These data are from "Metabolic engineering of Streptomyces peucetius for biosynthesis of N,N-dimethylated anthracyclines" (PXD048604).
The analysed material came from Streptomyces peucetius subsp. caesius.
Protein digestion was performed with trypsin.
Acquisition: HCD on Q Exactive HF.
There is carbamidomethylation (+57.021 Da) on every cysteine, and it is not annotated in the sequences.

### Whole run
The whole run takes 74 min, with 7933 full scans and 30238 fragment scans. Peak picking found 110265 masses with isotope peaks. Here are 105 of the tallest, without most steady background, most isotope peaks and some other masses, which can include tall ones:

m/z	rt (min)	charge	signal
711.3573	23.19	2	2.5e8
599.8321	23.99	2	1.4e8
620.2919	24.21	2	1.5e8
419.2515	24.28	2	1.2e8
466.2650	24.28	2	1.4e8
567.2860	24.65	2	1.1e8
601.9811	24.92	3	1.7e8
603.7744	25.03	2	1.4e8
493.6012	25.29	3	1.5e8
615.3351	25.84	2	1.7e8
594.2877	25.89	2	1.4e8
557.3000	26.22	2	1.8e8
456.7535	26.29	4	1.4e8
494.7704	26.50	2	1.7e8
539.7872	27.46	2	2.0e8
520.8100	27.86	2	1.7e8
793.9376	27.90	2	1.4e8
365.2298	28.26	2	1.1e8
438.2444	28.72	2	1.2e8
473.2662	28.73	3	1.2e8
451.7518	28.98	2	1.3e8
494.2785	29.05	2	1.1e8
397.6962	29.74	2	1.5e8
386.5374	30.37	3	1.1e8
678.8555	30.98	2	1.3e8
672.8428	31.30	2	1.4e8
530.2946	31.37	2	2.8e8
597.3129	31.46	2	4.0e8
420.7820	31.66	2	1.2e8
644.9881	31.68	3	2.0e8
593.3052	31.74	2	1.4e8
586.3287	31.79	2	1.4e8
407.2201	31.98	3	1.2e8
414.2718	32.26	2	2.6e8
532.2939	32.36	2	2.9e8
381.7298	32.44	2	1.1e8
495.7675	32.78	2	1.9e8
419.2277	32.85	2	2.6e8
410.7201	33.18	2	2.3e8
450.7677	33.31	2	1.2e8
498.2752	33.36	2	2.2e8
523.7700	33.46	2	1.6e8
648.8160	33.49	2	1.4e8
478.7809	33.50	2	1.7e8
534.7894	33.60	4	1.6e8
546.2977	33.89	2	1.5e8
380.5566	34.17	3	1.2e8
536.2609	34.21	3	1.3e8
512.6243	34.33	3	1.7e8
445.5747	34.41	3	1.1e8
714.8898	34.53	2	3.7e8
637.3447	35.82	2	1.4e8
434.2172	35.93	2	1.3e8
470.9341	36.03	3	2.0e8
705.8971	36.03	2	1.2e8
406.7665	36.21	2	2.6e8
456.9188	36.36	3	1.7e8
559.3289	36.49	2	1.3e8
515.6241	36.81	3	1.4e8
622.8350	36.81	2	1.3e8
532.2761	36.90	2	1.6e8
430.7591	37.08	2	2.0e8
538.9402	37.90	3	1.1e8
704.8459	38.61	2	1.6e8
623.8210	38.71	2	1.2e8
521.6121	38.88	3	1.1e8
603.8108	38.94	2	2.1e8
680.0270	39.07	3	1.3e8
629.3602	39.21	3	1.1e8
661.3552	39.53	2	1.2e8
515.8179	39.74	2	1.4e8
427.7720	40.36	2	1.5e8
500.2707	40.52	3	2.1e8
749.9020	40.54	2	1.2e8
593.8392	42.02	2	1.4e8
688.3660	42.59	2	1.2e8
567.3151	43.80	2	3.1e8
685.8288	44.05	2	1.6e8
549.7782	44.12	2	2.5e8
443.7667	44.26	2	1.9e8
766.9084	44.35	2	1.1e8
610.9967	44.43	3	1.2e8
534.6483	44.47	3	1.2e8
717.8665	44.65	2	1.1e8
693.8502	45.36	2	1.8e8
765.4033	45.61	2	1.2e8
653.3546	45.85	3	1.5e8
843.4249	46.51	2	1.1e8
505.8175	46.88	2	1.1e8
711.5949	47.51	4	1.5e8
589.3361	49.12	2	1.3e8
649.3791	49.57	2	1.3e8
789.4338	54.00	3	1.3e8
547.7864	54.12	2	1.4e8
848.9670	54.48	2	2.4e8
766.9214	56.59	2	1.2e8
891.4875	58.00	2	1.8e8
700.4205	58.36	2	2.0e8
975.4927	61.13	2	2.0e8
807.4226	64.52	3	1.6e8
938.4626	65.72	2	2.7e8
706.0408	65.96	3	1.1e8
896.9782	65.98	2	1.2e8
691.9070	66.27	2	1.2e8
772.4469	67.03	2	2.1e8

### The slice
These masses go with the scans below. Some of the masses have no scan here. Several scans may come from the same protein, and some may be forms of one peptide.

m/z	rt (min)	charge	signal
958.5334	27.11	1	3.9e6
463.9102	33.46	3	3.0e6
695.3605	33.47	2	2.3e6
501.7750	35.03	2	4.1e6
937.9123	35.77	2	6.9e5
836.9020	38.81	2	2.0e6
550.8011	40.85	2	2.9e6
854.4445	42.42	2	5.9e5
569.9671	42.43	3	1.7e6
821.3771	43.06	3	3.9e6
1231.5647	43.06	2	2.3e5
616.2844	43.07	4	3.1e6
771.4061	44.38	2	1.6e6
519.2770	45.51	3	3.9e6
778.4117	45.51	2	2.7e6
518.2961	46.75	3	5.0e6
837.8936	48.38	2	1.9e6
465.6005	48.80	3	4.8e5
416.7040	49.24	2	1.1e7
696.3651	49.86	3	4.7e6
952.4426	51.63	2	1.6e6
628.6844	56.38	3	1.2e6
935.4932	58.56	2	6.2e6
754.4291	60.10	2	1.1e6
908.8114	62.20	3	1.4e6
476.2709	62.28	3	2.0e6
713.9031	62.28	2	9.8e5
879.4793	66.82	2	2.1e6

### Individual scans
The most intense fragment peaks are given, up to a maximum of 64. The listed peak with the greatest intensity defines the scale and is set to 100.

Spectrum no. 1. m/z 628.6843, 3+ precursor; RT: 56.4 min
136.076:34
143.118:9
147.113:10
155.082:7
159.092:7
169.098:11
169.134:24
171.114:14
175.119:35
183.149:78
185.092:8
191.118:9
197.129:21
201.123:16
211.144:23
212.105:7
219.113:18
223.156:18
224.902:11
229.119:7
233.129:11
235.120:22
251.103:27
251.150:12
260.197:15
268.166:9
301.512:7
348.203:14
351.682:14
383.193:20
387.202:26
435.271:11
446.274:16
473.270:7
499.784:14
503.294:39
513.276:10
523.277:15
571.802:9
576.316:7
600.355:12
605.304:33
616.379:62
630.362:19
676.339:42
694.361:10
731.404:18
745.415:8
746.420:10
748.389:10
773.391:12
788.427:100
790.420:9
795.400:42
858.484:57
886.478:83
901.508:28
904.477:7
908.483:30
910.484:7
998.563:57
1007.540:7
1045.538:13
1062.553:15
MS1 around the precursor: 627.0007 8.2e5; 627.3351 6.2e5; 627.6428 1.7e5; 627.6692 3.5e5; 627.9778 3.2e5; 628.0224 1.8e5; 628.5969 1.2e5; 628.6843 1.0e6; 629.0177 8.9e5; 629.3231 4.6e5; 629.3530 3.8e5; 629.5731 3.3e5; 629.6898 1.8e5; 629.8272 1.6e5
Fragment assignments:
y1 +R	175.119
y4 +GTL	446.274
y5 +G	503.294
y6 +L	616.379
y7 +D	731.404
y8 +G	788.427
y9 +I	901.508
y10 +P	998.563
y10(2+)	499.784
b5	605.304
b6 +A	676.339
b7 +P	773.391
b7(2+)	387.202
b8 +L	886.478
b15(2+)	748.389
y15-H2O(2+)	745.415
a8	858.484
int. IG-CO	143.118
int. AP	169.098
int. IG	171.114
int. PL-CO	183.149
int. LD-CO	201.123
int. PL	211.144
int. LD	229.119
int. PIG	268.166
int. PIGD	383.193
Imm-Y	136.076
Proposed peptides:
1) YGRLDAPLPIGDLGGTLR	99%

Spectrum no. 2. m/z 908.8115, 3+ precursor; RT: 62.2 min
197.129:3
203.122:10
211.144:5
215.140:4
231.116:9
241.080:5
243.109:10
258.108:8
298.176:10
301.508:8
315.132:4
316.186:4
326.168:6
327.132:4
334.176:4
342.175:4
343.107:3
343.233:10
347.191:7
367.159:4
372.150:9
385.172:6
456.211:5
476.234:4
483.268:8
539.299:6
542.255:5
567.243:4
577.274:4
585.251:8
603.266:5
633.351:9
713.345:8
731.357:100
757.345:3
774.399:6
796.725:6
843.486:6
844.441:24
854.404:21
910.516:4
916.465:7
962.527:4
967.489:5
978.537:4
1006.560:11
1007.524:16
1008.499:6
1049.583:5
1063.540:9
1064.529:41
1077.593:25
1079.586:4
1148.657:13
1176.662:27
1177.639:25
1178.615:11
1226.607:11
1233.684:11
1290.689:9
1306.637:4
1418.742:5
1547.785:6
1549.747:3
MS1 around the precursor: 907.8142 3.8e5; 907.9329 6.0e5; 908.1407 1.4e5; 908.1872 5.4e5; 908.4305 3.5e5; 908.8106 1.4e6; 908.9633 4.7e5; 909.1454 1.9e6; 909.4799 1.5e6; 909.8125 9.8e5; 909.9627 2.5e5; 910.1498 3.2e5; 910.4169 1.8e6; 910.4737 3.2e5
Fragment assignments:
y3 +AEK	347.191
y4 +E	476.234
y5 +T	577.274
y7 +PG	731.357
y8 +L	844.441
y9 +Y	1007.524
y10 +G	1064.529
y12 +EL	1306.637
b2 +VM	231.116
b5 +VFR	633.351
b7 +PL	843.486
b8 +Y	1006.560
b9 +A	1077.593
b9(2+)	539.299
b10 +V	1176.662
b11 +G	1233.684
b12 +G	1290.689
b13 +Q	1418.742
b14 +E	1547.785
b14(2+)	774.399
y7-H2O	713.345
a2	203.122
a10	1148.657
int. PL	211.144
int. GGQ	243.109
int. QE	258.108
int. GQE	315.132
int. YAV	334.176
int. VGGQ	342.175
int. GGQE	372.150
int. PGTE	385.172
int. PGTEA	456.211
int. PGTEAE	585.251
Proposed peptides:
1) VMVFRPLYAVGGQELGYLPGTEAEK	99%

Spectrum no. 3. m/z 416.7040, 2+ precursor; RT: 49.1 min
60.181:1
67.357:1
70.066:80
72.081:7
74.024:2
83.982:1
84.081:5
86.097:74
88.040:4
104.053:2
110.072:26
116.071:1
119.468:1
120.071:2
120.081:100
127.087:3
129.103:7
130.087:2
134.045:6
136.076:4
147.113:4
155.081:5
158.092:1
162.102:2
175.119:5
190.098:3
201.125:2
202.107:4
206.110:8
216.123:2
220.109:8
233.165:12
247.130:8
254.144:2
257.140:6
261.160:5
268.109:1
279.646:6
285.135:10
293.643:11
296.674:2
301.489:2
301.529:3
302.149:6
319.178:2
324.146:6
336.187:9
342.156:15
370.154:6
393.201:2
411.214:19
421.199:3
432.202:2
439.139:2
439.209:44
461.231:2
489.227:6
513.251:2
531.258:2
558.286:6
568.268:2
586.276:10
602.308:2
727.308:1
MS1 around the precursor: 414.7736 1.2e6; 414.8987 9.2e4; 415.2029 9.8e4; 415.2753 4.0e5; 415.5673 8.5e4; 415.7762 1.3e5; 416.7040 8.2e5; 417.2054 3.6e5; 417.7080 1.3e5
Fragment assignments:
y1 +D	134.045
y2 +L	247.130
y4 +HF	531.258
b2 +PG	155.081
b3 +F	302.149
b4 +H	439.209
b4(2+)	220.109
b5 +F	586.276
b5(2+)	293.643
y4-H2O	513.251
b4-H2O	421.199
b5-H2O	568.268
a2	127.087
a4	411.214
a5	558.286
int. FL-CO	233.165
int. FH-CO	257.140
int. FL	261.160
int. FH	285.135
int. GFH	342.156
int. FHF	432.202
int. GFHF	489.227
Imm-P	70.066
Imm-L/I	86.097
Imm-D	88.040
Imm-H	110.072
Imm-F	120.081
Proposed peptides:
1) PGFHFLD	80%
2) none of these	20%

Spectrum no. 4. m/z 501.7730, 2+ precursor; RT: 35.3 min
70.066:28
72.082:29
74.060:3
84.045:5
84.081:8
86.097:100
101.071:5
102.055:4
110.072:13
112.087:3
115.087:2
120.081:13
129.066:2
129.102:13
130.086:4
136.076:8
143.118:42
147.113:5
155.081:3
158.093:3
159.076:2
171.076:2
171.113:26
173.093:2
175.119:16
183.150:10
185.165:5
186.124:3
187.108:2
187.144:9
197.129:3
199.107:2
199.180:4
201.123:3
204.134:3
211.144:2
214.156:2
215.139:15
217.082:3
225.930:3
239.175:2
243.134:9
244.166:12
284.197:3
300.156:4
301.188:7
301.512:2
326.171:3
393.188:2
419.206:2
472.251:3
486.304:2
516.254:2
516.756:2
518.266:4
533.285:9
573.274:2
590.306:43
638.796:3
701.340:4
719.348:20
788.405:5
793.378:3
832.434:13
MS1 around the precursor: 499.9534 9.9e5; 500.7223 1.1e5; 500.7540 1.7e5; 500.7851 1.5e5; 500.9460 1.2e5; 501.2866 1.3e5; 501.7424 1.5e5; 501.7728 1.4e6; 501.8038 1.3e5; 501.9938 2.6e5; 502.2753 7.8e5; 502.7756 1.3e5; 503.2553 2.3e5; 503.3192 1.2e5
Fragment assignments:
y1 +R	175.119
y4 +PNF	533.285
y5 +G	590.306
y6 +E	719.348
y7 +I	832.434
b2 +AV	171.113
b3 +I	284.197
y1-NH3	158.093
y3-NH3	419.206
y4-NH3	516.254
y5-NH3	573.274
y6-H2O	701.340
a2	143.118
int. GP	155.081
int. IE-CO	215.139
int. IE	243.134
int. IEG	300.156
Imm-P	70.066
Imm-V	72.082
Imm-E-H2O	84.045
Imm-L/I	86.097
Imm-E	102.055
Imm-R-NH3	112.087
Imm-F	120.081
Proposed peptides:
1) AVIEGPNFR	99%

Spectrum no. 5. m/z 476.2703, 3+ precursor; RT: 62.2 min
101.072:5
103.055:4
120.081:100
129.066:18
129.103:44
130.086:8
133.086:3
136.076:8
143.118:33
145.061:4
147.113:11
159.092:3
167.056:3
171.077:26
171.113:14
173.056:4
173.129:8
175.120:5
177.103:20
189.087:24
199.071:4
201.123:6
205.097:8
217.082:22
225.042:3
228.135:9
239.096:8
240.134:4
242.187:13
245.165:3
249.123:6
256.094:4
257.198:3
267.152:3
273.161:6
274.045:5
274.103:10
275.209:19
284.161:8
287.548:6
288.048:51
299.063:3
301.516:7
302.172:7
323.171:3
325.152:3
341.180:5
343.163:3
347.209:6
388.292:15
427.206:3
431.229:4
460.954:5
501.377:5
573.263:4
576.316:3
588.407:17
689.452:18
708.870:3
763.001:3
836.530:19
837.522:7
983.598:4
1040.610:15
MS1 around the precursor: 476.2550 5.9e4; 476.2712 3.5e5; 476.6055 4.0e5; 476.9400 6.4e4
Fragment assignments:
y1 +K	147.113
y2 +K	275.209
y3 +L	388.292
y4 +I	501.377
y5 +S	588.407
y6 +T	689.452
y7 +F	836.530
y8 +F	983.598
y9 +G	1040.610
b2 +TD	217.082
b3 +G	274.103
y1-H2O	129.103
y1-NH3	130.086
y2-H2O	257.198
b2-H2O	199.071
b3-H2O	256.094
b6-H2O	573.263
a2	189.087
int. GL-CO	143.118
int. DG-CO	145.061
int. GL	171.113
int. DG	173.056
int. SI-CO	173.129
int. GF-CO	177.103
int. SI	201.123
int. GF	205.097
int. GLG	228.135
int. LK	242.187
int. FT	249.123
int. TSI-H2O	284.161
int. TSI	302.172
int. DGLG	343.163
Imm-F	120.081
Proposed peptides:
1) TDGLGFFTSILKK	99%

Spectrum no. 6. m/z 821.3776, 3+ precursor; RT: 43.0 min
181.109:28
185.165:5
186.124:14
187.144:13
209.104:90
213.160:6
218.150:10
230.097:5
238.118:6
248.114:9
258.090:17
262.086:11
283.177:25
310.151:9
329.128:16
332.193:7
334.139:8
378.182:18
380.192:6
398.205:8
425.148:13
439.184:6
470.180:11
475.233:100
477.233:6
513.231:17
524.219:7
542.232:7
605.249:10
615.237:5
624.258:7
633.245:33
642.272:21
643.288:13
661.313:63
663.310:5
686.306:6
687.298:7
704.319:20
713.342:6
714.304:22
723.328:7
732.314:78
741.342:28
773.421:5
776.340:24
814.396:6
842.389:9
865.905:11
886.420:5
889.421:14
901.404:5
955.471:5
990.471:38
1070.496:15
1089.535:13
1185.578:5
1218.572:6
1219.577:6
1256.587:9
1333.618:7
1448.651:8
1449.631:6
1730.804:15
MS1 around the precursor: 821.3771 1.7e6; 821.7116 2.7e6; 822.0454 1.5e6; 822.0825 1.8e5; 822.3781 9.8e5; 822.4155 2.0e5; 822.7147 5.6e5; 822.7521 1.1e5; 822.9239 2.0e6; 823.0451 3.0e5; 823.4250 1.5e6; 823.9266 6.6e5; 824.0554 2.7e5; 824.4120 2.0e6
Fragment assignments:
y2 +AK	218.150
y3 +C	378.182
y4 +P	475.233
y4(2+)	238.118
y5 +W	661.313
y6 +D	776.340
y7 +I	889.421
y8 +T	990.471
y9 +V	1089.535
y10 +E	1218.572
y11 +D	1333.618
y12 +D	1448.651
y15 +PGK	1730.804
y15(2+)	865.905
b2 +HA	209.104
b3 +T	310.151
b4 +C	470.180
b5 +Y	633.245
b6 +V	732.314
b12(2+)	687.298
b16(2+)	901.404
b5-H2O	615.237
b6-H2O	714.304
a2	181.109
a5	605.249
a6	704.319
int. GK	186.124
int. PC-CO	230.097
int. PC	258.090
int. TC	262.086
int. PGK	283.177
int. PCA	329.128
int. PGKD	398.205
int. TCY	425.148
int. PGKDD	513.231
int. TCYV	524.219
int. PGKDDE	642.272
y10 13C	1219.577
Proposed peptides:
1) HATCYVPGKDDEVTIDWPCAK	99%

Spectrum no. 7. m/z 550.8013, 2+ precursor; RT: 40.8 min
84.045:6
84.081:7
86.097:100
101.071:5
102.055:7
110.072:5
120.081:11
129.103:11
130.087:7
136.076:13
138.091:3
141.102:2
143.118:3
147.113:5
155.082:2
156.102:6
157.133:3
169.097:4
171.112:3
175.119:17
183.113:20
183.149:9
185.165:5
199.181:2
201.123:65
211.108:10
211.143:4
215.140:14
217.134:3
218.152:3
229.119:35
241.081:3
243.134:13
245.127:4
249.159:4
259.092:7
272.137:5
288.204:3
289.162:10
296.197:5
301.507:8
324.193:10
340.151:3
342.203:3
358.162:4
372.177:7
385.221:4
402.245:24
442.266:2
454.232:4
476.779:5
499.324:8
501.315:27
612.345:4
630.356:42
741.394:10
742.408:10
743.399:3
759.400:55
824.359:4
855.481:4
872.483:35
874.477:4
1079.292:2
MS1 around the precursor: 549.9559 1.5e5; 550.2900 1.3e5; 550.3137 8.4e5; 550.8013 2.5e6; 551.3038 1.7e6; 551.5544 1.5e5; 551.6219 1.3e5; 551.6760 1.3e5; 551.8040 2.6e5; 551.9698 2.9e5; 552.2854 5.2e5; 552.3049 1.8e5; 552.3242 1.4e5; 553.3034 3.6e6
Fragment assignments:
y1 +R	175.119
y2 +N	289.162
y3 +L	402.245
y4 +V	501.315
y5 +E	630.356
y6 +E	759.400
y7 +I	872.483
b2 +EV	229.119
b3 +I	342.203
y2-NH3	272.137
y3-NH3	385.221
y5-H2O	612.345
y6-H2O	741.394
b2-H2O	211.108
b3-H2O	324.193
a1	102.055
a2	201.123
int. IE-CO	215.140
int. EE-H2O	241.081
int. IE	243.134
int. EE	259.092
int. EEV-H2O	340.151
int. EEV	358.162
int. IEE	372.177
Imm-E-H2O	84.045
Imm-L/I	86.097
Proposed peptides:
1) EVIEEVLNR	99%

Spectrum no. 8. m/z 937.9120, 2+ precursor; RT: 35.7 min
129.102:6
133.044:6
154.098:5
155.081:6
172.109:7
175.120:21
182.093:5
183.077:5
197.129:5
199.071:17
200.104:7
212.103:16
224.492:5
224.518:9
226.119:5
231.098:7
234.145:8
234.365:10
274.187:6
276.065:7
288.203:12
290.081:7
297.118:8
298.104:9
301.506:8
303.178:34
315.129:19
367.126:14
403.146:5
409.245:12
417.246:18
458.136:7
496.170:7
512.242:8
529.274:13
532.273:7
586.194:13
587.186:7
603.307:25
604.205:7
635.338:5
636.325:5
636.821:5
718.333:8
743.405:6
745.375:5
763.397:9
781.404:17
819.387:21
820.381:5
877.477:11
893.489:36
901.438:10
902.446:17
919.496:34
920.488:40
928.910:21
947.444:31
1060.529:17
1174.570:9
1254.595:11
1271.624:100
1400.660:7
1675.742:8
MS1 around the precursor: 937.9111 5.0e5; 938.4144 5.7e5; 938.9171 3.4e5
Fragment assignments:
y1 +R	175.120
y2 +L	288.203
y3 +E	417.246
y4 +D	532.273
y5 +A	603.307
y6 +D	718.333
y7 +T	819.387
y8 +Q	947.444
y9 +I	1060.529
y10 +N	1174.570
y11 +P	1271.624
y12 +E	1400.660
y14 +DC	1675.742
b2 +QA	200.104
b3 +D	315.129
b5 +CE	604.205
y11-NH3	1254.595
b2-H2O	182.093
b2-NH3	183.077
b3-H2O	297.118
b3-NH3	298.104
b4-NH3	458.136
b5-H2O	586.194
a2	172.109
parent-H2O(2+)	928.910
int. PN	212.103
int. DC	276.065
int. CE	290.081
int. TDAD	403.146
Imm-C(cam)	133.044
Proposed peptides:
1) QADCEPNIQTDADELR	99%

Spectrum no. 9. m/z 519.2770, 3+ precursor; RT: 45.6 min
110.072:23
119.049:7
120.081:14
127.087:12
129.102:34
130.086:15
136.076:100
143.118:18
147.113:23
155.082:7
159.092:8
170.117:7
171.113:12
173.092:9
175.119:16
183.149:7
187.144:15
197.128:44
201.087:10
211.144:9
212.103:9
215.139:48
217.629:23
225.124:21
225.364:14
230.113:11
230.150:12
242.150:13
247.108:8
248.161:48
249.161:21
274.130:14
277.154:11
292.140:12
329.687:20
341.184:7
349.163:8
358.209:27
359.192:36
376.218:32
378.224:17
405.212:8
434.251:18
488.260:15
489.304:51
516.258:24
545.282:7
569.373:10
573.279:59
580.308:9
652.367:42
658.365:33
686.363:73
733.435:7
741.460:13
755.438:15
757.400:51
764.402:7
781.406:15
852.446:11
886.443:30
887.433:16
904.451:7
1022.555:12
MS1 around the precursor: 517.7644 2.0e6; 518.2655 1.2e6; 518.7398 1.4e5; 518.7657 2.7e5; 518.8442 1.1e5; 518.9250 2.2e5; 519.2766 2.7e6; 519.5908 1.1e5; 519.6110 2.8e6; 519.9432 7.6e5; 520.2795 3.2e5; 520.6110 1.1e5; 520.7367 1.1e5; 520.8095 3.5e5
Fragment assignments:
y1 +K	147.113
y2 +T	248.161
y3 +Q	376.218
y4 +L	489.304
y5 +Y	652.367
y6 +E	781.406
y7 +A	852.446
y9 +GL	1022.555
y10(2+) +H	580.308
b9	904.451
y1-H2O	129.102
y1-NH3	130.086
y2-H2O	230.150
y3-H2O	358.209
y3-NH3	359.192
b2-H2O	225.124
b5-H2O	516.258
b6-H2O	573.279
b7-H2O	686.363
b8-H2O	757.400
b9-H2O	886.443
a2	215.139
int. GP-CO	127.087
int. LG-CO	143.118
int. GP	155.082
int. LG	171.113
int. AE-CO	173.092
int. AE	201.087
int. QT-H2O	212.103
int. QT	230.113
int. LQ	242.150
int. YL-CO	249.161
int. YL	277.154
int. GPH	292.140
int. GPHG	349.163
int. YLQ	405.212
Imm-H	110.072
Imm-Y	136.076
Proposed peptides:
1) ELGPHGLAEYLQTK	99%

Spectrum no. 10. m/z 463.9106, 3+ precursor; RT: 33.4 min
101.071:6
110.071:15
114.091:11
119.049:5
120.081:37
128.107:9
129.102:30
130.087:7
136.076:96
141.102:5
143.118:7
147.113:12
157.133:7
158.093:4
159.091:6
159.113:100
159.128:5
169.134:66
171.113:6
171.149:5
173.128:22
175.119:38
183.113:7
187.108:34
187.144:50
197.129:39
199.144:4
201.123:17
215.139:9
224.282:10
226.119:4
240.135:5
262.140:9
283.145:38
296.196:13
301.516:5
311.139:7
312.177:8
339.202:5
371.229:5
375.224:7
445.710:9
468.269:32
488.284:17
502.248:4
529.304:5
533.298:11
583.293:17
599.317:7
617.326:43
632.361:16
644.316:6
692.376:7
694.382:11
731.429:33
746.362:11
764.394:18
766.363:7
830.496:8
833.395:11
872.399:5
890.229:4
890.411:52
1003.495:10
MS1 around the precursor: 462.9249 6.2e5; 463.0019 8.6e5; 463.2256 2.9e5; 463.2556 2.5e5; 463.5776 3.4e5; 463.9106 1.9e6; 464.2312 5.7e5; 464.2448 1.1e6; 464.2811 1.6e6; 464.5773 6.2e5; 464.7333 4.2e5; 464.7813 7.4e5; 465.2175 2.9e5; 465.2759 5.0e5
Fragment assignments:
y1 +R	175.119
y2 +H	312.177
y4 +GV	468.269
y5 +D	583.293
y6 +Y	746.362
y7 +S	833.395
y8 +G	890.411
y8(2+)	445.710
y9 +I	1003.495
y9(2+)	502.248
b2 +SV	187.108
y1-NH3	158.093
y5-H2O(2+)	283.145
y8-H2O	872.399
a2	159.113
int. IG-CO	143.118
int. IG	171.113
int. VV-CO	171.149
int. VT-CO	173.128
int. VT-H2O	183.113
int. TI-CO	187.144
int. TI-H2O	197.129
int. VV	199.144
int. VT	201.123
int. TI	215.139
int. VTIG	371.229
Imm-H	110.071
Imm-Y	136.076
Proposed peptides:
1) SVVTIGSYDGVHR	99%

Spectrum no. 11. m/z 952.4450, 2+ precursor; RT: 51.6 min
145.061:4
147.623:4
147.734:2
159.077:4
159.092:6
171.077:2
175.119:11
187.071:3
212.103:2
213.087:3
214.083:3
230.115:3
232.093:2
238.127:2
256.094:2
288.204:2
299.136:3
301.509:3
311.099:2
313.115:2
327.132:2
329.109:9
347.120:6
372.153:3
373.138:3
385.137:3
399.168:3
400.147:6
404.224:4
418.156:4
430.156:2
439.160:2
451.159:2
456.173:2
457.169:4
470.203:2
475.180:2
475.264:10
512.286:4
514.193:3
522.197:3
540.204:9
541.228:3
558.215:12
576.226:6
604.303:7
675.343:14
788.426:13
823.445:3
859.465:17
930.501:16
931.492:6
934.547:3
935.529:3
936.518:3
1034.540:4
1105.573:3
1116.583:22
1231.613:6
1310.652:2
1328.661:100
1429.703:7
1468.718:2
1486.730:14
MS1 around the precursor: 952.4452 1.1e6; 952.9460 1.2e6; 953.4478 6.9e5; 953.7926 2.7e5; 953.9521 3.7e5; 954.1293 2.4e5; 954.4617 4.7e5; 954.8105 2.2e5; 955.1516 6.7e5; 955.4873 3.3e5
Fragment assignments:
y1 +R	175.119
y4 +SAA	404.224
y5 +A	475.264
y6 +E	604.303
y7 +A	675.343
y8 +L	788.426
y9 +A	859.465
y10 +A	930.501
y11 +W	1116.583
y12 +D	1231.613
y13 +P	1328.661
y14 +T	1429.703
y15 +G	1486.730
b2 +SG	145.061
b3 +S	232.093
b4 +D	347.120
b5 +A	418.156
b6 +G	475.180
b7 +T	576.226
y13-H2O	1310.652
y15-H2O	1468.718
b3-H2O	214.083
b4-H2O	329.109
b5-H2O	400.147
b6-H2O	457.169
b7-H2O	558.215
int. GT	159.077
int. DA	187.071
int. AGT-H2O	212.103
int. PD	213.087
int. AGT	230.115
int. PDW	399.168
int. PDWA	470.203
Imm-W	159.092
Proposed peptides:
1) SGSDAGTPDWAALAEASAAR	99%

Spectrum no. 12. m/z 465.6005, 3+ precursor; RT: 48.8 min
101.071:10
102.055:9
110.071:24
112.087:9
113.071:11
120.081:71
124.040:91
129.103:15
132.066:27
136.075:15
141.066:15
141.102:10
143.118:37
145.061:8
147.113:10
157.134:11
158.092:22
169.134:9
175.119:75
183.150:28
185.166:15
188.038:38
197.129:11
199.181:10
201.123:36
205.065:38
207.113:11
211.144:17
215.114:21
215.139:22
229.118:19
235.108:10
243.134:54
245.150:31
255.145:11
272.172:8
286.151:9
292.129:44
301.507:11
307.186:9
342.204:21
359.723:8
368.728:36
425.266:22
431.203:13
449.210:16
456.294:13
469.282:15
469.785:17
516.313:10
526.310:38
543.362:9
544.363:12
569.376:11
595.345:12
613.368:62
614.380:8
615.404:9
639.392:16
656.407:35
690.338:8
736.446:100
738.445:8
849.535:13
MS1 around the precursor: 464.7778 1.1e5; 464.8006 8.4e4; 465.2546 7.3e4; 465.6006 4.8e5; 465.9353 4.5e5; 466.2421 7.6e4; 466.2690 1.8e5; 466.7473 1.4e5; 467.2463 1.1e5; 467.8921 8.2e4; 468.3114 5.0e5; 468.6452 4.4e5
Fragment assignments:
y1 +R	175.119
y3 +HI	425.266
y4 +T	526.310
y5 +L	639.392
y6 +P	736.446
y6(2+)	368.728
y7 +L	849.535
b2 +GM(ox)	205.065
y1-NH3	158.092
y4-NH3(2+)	255.145
y6-H2O(2+)	359.723
b2-CH4SO	141.066
b6-CH4SO	595.345
int. LEV	342.204
Imm-E	102.055
Imm-H	110.071
Imm-R-NH3	112.087
Proposed peptides:
1) GM(ox)LEVLPLTHIR	99%

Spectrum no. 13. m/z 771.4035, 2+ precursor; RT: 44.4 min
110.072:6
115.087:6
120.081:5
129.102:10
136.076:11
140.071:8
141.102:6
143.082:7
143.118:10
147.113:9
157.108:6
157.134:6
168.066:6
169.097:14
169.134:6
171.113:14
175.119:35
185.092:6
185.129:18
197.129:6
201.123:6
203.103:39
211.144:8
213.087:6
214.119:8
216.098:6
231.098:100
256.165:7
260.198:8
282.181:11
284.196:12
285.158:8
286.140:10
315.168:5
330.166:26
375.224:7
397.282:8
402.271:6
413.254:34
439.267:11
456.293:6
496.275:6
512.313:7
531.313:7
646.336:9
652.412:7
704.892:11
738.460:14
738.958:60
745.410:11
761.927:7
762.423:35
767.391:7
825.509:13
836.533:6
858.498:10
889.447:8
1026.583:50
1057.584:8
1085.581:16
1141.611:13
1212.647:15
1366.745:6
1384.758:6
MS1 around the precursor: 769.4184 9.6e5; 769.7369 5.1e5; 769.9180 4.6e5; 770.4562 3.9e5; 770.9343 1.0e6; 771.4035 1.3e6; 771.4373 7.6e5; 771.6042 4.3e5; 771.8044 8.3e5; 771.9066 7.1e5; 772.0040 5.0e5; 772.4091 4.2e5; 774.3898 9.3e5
Fragment assignments:
y1 +K	147.113
y2 +L	260.198
y4 +AA	402.271
y5 +E	531.313
y6 +D	646.336
y7 +V	745.410
y8 +L	858.498
y10 +PA	1026.583
y11 +D	1141.611
y12 +A	1212.647
b2 +TE	231.098
b3 +V	330.166
y1-H2O	129.102
b2-H2O	213.087
a2	203.103
int. AAL	256.165
int. PAL	282.181
int. ALV	284.196
int. VAD	286.140
int. PALVD	496.275
Proposed peptides:
1) TEVADPALVDEAALK	90%

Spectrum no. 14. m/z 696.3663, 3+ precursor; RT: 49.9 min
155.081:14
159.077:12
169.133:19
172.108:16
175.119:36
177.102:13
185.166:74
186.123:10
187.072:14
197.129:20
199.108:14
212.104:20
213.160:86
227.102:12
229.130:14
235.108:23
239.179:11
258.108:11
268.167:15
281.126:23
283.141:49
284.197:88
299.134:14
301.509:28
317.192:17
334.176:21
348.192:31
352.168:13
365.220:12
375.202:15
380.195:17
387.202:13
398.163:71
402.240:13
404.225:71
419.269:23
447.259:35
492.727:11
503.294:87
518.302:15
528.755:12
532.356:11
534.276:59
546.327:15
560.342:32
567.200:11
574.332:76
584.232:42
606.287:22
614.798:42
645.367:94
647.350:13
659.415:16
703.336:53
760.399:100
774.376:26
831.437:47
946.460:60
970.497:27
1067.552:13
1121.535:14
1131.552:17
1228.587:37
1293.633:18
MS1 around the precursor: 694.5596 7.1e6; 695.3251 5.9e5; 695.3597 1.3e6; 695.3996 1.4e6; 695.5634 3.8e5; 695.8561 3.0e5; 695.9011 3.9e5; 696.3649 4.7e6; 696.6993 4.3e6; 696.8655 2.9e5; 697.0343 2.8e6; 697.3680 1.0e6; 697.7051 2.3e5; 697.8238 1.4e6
Fragment assignments:
y1 +R	175.119
y3 +AA	317.192
y4 +S	404.225
y5 +V	503.294
y6 +A	574.332
y7 +A	645.367
y8 +D	760.399
y9 +A	831.437
y10 +D	946.460
y12 +GQ	1131.552
y13 +P	1228.587
y13(2+)	614.798
b2 +LV	213.160
b3 +A	284.197
b4 +Y	447.259
b5 +L	560.342
b6 +V	659.415
y2-NH3	229.130
y4-NH3	387.202
y11-H2O(2+)	528.755
y13-NH3(2+)	606.287
a2	185.166
int. PG	155.081
int. SA	159.077
int. DA	187.072
int. EP-CO	199.108
int. EP	227.102
int. AY	235.108
int. ADA	258.108
int. PGQ	283.141
int. VAY	334.176
int. AYL	348.192
int. PGQDAD	584.232
Proposed peptides:
1) LVAYLVAEPGQDADAAVSAAR	99%

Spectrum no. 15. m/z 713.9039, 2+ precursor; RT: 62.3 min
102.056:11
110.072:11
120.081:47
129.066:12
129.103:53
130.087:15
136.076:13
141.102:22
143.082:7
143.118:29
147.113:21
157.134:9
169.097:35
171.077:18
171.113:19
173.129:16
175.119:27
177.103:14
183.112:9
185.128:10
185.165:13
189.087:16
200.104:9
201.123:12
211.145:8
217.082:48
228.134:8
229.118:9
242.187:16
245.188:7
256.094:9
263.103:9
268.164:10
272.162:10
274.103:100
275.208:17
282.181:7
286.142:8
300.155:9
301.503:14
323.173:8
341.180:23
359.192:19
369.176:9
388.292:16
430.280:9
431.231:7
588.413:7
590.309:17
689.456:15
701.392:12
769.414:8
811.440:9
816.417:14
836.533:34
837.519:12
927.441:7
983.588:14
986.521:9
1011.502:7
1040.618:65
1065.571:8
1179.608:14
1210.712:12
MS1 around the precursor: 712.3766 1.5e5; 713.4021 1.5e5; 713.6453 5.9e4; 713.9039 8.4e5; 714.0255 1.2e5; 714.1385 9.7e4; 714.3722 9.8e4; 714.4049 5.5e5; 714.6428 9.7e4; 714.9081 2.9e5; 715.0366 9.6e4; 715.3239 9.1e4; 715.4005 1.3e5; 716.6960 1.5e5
The same neutral mass as scan 5, in a different charge state and at about the same time. Shared peaks include that scan's y1, y2, y3, y5, y6, y7, y8 and y9.
Fragment assignments:
y1 +K	147.113
y2 +K	275.208
y3 +L	388.292
y5 +SI	588.413
y6 +T	689.456
y7 +F	836.533
y8 +F	983.588
y9 +G	1040.618
y11 +GL	1210.712
b2 +TD	217.082
b3 +G	274.103
y1-H2O	129.103
y1-NH3	130.087
b3-H2O	256.094
b4-H2O	369.176
a2	189.087
int. GL-CO	143.118
int. GL	171.113
int. SI-CO	173.129
int. SI-H2O	183.112
int. SI	201.123
int. GLG	228.134
int. LK	242.187
int. DGL	286.142
Imm-F	120.081
Proposed peptides:
1) TDGLGFFTSILKK	99%

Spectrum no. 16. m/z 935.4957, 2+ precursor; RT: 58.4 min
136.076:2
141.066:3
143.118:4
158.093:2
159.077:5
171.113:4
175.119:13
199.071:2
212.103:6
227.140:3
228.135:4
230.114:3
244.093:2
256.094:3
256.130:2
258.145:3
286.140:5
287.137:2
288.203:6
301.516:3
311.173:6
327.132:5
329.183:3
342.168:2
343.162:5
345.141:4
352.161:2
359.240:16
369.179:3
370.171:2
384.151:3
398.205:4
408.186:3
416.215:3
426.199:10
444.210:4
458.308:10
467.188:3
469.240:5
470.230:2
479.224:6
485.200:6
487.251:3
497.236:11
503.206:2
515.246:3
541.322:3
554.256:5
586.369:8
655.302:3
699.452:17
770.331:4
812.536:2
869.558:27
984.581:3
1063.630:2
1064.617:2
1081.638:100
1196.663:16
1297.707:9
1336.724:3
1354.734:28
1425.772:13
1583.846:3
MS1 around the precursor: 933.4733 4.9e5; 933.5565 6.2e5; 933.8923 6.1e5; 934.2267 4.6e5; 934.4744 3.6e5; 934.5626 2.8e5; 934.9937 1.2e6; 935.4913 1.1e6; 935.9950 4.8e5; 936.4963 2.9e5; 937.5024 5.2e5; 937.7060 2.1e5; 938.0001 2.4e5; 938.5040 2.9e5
Fragment assignments: no assignments
Proposed peptides: no confident match

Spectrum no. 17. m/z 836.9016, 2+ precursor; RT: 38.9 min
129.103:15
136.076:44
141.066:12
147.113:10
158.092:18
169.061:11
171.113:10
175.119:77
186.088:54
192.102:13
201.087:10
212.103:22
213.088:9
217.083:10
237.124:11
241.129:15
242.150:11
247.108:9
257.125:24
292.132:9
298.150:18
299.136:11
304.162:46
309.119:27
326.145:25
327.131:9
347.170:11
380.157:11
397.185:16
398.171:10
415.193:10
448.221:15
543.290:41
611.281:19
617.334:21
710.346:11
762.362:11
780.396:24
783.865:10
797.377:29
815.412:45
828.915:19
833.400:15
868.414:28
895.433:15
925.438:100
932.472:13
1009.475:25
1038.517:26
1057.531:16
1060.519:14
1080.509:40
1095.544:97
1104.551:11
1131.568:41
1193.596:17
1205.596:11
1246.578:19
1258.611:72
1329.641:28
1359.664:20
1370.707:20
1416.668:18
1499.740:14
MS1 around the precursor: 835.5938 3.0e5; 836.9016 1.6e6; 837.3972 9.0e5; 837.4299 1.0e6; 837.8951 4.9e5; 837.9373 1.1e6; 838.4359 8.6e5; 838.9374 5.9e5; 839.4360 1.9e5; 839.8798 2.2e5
Fragment assignments:
y1 +R	175.119
y3 +GD	347.170
y4 +T	448.221
y5 +Y	611.281
y6 +V	710.346
y7 +S	797.377
y8 +A	868.414
y9 +G	925.438
y10 +L	1038.517
y11 +G	1095.544
y12 +Y	1258.611
y13 +A	1329.641
y14 +S	1416.668
b2 +AN	186.088
b3 +A	257.125
b5 +SA	415.193
b2-NH3	169.061
b4-H2O	326.145
b4-NH3	327.131
b5-H2O	397.185
b5-NH3	398.171
a2	158.092
int. GL	171.113
int. LGA	242.150
int. AYG	292.132
Imm-Y	136.076
Proposed peptides:
1) ANASAYGLGASVYTGDR	99%
Probable co-eluting peptide: YTSELANDYGNLASR (2+, m/z 837.39): y6 617.334, y7 780.396, y8 895.433, y9 1009.475, y10 1080.509, y11 1193.596

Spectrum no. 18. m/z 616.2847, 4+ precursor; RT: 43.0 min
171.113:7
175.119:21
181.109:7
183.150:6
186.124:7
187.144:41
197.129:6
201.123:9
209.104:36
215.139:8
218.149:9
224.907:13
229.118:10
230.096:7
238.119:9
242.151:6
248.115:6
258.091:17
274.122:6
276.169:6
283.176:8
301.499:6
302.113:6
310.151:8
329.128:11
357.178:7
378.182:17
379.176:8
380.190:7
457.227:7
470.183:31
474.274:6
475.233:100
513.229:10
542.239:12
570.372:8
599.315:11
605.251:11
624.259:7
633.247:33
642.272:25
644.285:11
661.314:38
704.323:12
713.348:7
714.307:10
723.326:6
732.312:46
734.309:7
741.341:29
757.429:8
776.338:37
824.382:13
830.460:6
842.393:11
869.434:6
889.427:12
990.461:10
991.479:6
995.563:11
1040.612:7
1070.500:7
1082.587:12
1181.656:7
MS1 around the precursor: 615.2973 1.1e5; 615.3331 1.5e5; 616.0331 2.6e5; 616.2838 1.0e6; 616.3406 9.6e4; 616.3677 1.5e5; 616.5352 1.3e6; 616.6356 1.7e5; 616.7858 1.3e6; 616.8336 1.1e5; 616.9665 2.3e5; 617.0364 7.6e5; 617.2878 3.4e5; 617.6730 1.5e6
Same neutral mass as scan 6, at another charge and at about the same time. The peaks in common include scan 6's y2, y3, y4, y4(2+), y5, y6, y7 and y8.
Fragment assignments:
y2 +AK	218.149
y3 +C	378.182
y4 +P	475.233
y4(2+)	238.119
y5 +W	661.314
y6 +D	776.338
y7 +I	889.427
y8 +T	990.461
b2 +HA	209.104
b3 +T	310.151
b4 +C	470.183
b5 +Y	633.247
b6 +V	732.312
y2-NH3	201.123
y4-H2O	457.227
y5-NH3	644.285
b6-H2O	714.307
a2	181.109
a5	605.251
a6	704.323
int. GK	186.124
int. TI-CO	187.144
int. VP	197.129
int. TI	215.139
int. EV	229.118
int. PC-CO	230.096
int. PC	258.091
int. PGK	283.176
int. DW	302.113
int. PCA	329.128
int. PGKDD	513.229
int. PGKDDE	642.272
Proposed peptides:
1) HATCYVPGKDDEVTIDWPCAK	99%

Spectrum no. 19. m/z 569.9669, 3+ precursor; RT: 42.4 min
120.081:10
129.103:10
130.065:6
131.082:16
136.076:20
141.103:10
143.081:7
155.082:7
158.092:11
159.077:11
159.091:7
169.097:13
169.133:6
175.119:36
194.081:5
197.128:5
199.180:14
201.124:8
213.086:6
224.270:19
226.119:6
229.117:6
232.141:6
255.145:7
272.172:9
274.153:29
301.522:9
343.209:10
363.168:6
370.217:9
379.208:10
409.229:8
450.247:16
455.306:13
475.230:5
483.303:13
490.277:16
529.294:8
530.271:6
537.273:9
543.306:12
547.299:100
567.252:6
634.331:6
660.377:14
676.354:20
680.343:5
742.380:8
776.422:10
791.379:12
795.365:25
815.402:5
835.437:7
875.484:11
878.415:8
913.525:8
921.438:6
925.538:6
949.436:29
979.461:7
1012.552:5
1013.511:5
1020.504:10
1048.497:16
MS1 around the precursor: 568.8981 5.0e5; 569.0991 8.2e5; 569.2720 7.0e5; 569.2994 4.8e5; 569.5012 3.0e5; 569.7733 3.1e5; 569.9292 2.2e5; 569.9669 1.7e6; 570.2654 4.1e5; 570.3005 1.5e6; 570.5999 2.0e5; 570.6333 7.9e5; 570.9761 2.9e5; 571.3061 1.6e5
Fragment assignments:
y1 +R	175.119
y3 +GF	379.208
y4 +A	450.247
y5 +P	547.299
y5(2+)	274.153
y6 +L	660.377
y9 +PGV	913.525
b2 +VE	229.117
b6	680.343
b7 +D	795.365
b9 +PG	949.436
b9(2+)	475.230
b10 +V	1048.497
y1-NH3	158.092
y5-NH3	530.271
a2	201.124
a9	921.438
a10	1020.504
int. PA-CO	141.103
int. PG	155.082
int. PA	169.097
int. DP	213.086
int. PAG	226.119
Imm-F	120.081
Proposed peptides:
1) VELNHSDPGVLPAGFR	99%

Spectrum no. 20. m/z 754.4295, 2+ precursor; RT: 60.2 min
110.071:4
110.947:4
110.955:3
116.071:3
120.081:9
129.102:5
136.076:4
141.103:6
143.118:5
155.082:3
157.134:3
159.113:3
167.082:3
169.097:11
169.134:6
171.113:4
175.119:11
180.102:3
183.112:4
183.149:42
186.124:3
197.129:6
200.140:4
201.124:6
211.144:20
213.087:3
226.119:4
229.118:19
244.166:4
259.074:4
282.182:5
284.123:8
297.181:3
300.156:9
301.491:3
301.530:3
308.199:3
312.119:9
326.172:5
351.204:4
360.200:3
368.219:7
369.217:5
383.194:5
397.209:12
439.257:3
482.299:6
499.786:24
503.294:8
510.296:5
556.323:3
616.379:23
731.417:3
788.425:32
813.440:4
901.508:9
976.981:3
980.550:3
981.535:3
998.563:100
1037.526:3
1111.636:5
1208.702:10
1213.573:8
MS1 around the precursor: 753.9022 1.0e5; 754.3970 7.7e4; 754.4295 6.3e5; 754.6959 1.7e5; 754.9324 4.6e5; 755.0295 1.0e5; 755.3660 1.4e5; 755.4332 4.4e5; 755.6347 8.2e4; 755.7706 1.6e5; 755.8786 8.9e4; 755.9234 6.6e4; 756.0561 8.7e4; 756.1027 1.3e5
Relative to scan 1, this peptide measures about 376.19 Da lighter. The peaks in common include scan 1's y1, y5, y6, y8, y9, y10 and y10(2+). Shifted by that mass: that scan's b5 to 229.118 (b2 here), b6 to 300.156 (b3 here), b7 to 397.209 (b4 here), b8 to 510.296 (b5 here).
Fragment assignments:
y1 +R	175.119
y5	503.294
y6 +L	616.379
y8 +GD	788.425
y9 +I	901.508
y10 +P	998.563
y10(2+)	499.786
y11 +L	1111.636
y11(2+)	556.323
y12 +P	1208.702
b2 +LD	229.118
b3 +A	300.156
b4 +P	397.209
b5 +L	510.296
y10-H2O	980.550
y10-NH3	981.535
a2	201.124
a5	482.299
int. AP-CO	141.103
int. IG-CO	143.118
int. AP	169.097
int. IG	171.113
int. PL-CO	183.149
int. PL	211.144
int. APL	282.182
int. DAP	284.123
int. PLP	308.199
int. PIGD	383.194
Proposed peptides:
1) LDAPLPIGDLGGTLR	99%

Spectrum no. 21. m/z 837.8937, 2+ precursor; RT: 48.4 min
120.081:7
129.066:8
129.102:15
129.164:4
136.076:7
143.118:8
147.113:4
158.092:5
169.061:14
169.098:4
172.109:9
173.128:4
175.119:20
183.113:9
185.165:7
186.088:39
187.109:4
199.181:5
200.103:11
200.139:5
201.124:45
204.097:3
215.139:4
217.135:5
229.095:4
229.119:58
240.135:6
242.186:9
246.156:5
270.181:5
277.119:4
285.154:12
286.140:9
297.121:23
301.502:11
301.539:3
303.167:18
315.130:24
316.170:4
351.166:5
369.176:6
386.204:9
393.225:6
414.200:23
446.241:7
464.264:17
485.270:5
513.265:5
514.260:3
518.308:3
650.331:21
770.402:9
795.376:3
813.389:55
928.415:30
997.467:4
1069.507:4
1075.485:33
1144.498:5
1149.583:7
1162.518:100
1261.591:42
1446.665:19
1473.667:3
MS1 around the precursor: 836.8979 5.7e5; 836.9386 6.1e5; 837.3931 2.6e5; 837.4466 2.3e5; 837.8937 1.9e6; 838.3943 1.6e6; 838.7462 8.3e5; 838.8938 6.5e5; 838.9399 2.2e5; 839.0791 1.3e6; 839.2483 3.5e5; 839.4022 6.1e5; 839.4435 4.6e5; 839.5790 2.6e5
Fragment assignments:
y1 +R	175.119
y2 +A	246.156
y3 +F	393.225
y4 +A	464.264
y6 +GE	650.331
y7 +Y	813.389
y8 +D	928.415
y9 +F	1075.485
y10 +S	1162.518
y11 +V	1261.591
y13 +GQ	1446.665
b2 +VE	229.119
b3 +G	286.140
b4 +Q	414.200
b5 +V	513.265
y1-NH3	158.092
y7-H2O	795.376
y10-H2O	1144.498
a2	201.124
a4	386.204
a5	485.270
int. VS-H2O	169.098
int. GQ	186.088
int. VS	187.109
int. GQV	285.154
int. EGQ-H2O	297.121
int. EGQ	315.130
Imm-F	120.081
Imm-Y	136.076
Proposed peptides:
1) VEGQVSFDYGEAFAR	99%

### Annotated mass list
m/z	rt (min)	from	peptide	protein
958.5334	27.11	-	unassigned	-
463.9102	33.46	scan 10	SVVTIGSYDGVHR	Riboflavin biosynthesis protein (A0ABY6ICL0)
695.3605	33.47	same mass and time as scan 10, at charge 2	SVVTIGSYDGVHR	Riboflavin biosynthesis protein (A0ABY6ICL0)
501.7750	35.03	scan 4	AVIEGPNFR	Riboflavin biosynthesis protein (A0ABY6ICL0)
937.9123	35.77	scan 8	QADCEPNIQTDADELR	-
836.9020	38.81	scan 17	ANASAYGLGASVYTGDR	-
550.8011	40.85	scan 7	EVIEEVLNR	PhoH family protein (A0ABY6IBA5)
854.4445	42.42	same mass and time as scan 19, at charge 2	VELNHSDPGVLPAGFR	PhoH family protein (A0ABY6IBA5)
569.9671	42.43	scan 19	VELNHSDPGVLPAGFR	PhoH family protein (A0ABY6IBA5)
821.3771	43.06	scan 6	HATCYVPGKDDEVTIDWPCAK	-
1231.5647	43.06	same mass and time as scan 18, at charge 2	HATCYVPGKDDEVTIDWPCAK	-
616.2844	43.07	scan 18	HATCYVPGKDDEVTIDWPCAK	-
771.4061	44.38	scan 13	TEVADPALVDEAALK	-
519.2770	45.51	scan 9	ELGPHGLAEYLQTK	-
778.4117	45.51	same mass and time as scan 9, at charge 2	ELGPHGLAEYLQTK	-
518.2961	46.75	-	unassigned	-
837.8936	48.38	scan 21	VEGQVSFDYGEAFAR	-
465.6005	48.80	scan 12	GM(ox)LEVLPLTHIR	PhoH family protein (A0ABY6IBA5)
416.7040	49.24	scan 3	PGFHFLD (uncertain)	-
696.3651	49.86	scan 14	LVAYLVAEPGQDADAAVSAAR	-
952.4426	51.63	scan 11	SGSDAGTPDWAALAEASAAR	-
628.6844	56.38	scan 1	YGRLDAPLPIGDLGGTLR	PhoH family protein (A0ABY6IBA5)
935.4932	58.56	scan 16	unassigned	-
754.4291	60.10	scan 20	LDAPLPIGDLGGTLR	PhoH family protein (A0ABY6IBA5)
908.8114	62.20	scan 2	VMVFRPLYAVGGQELGYLPGTEAEK	PhoH family protein (A0ABY6IBA5)
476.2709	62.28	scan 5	TDGLGFFTSILKK	-
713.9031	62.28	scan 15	TDGLGFFTSILKK	-
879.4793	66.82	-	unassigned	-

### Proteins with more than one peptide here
- Scans 1, 2, 7, 12, 19 and 20: 6 peptides of PhoH family protein (OGH68_23550, A0ABY6IBA5). These scans cover residues 74-107, 283-307 and 326-346 of its 440 residues.
- Scans 4 and 10: 2 peptides of Riboflavin biosynthesis protein (OGH68_26995, A0ABY6ICL0). These scans cover residues 17-29 and 119-127 of its 318 residues.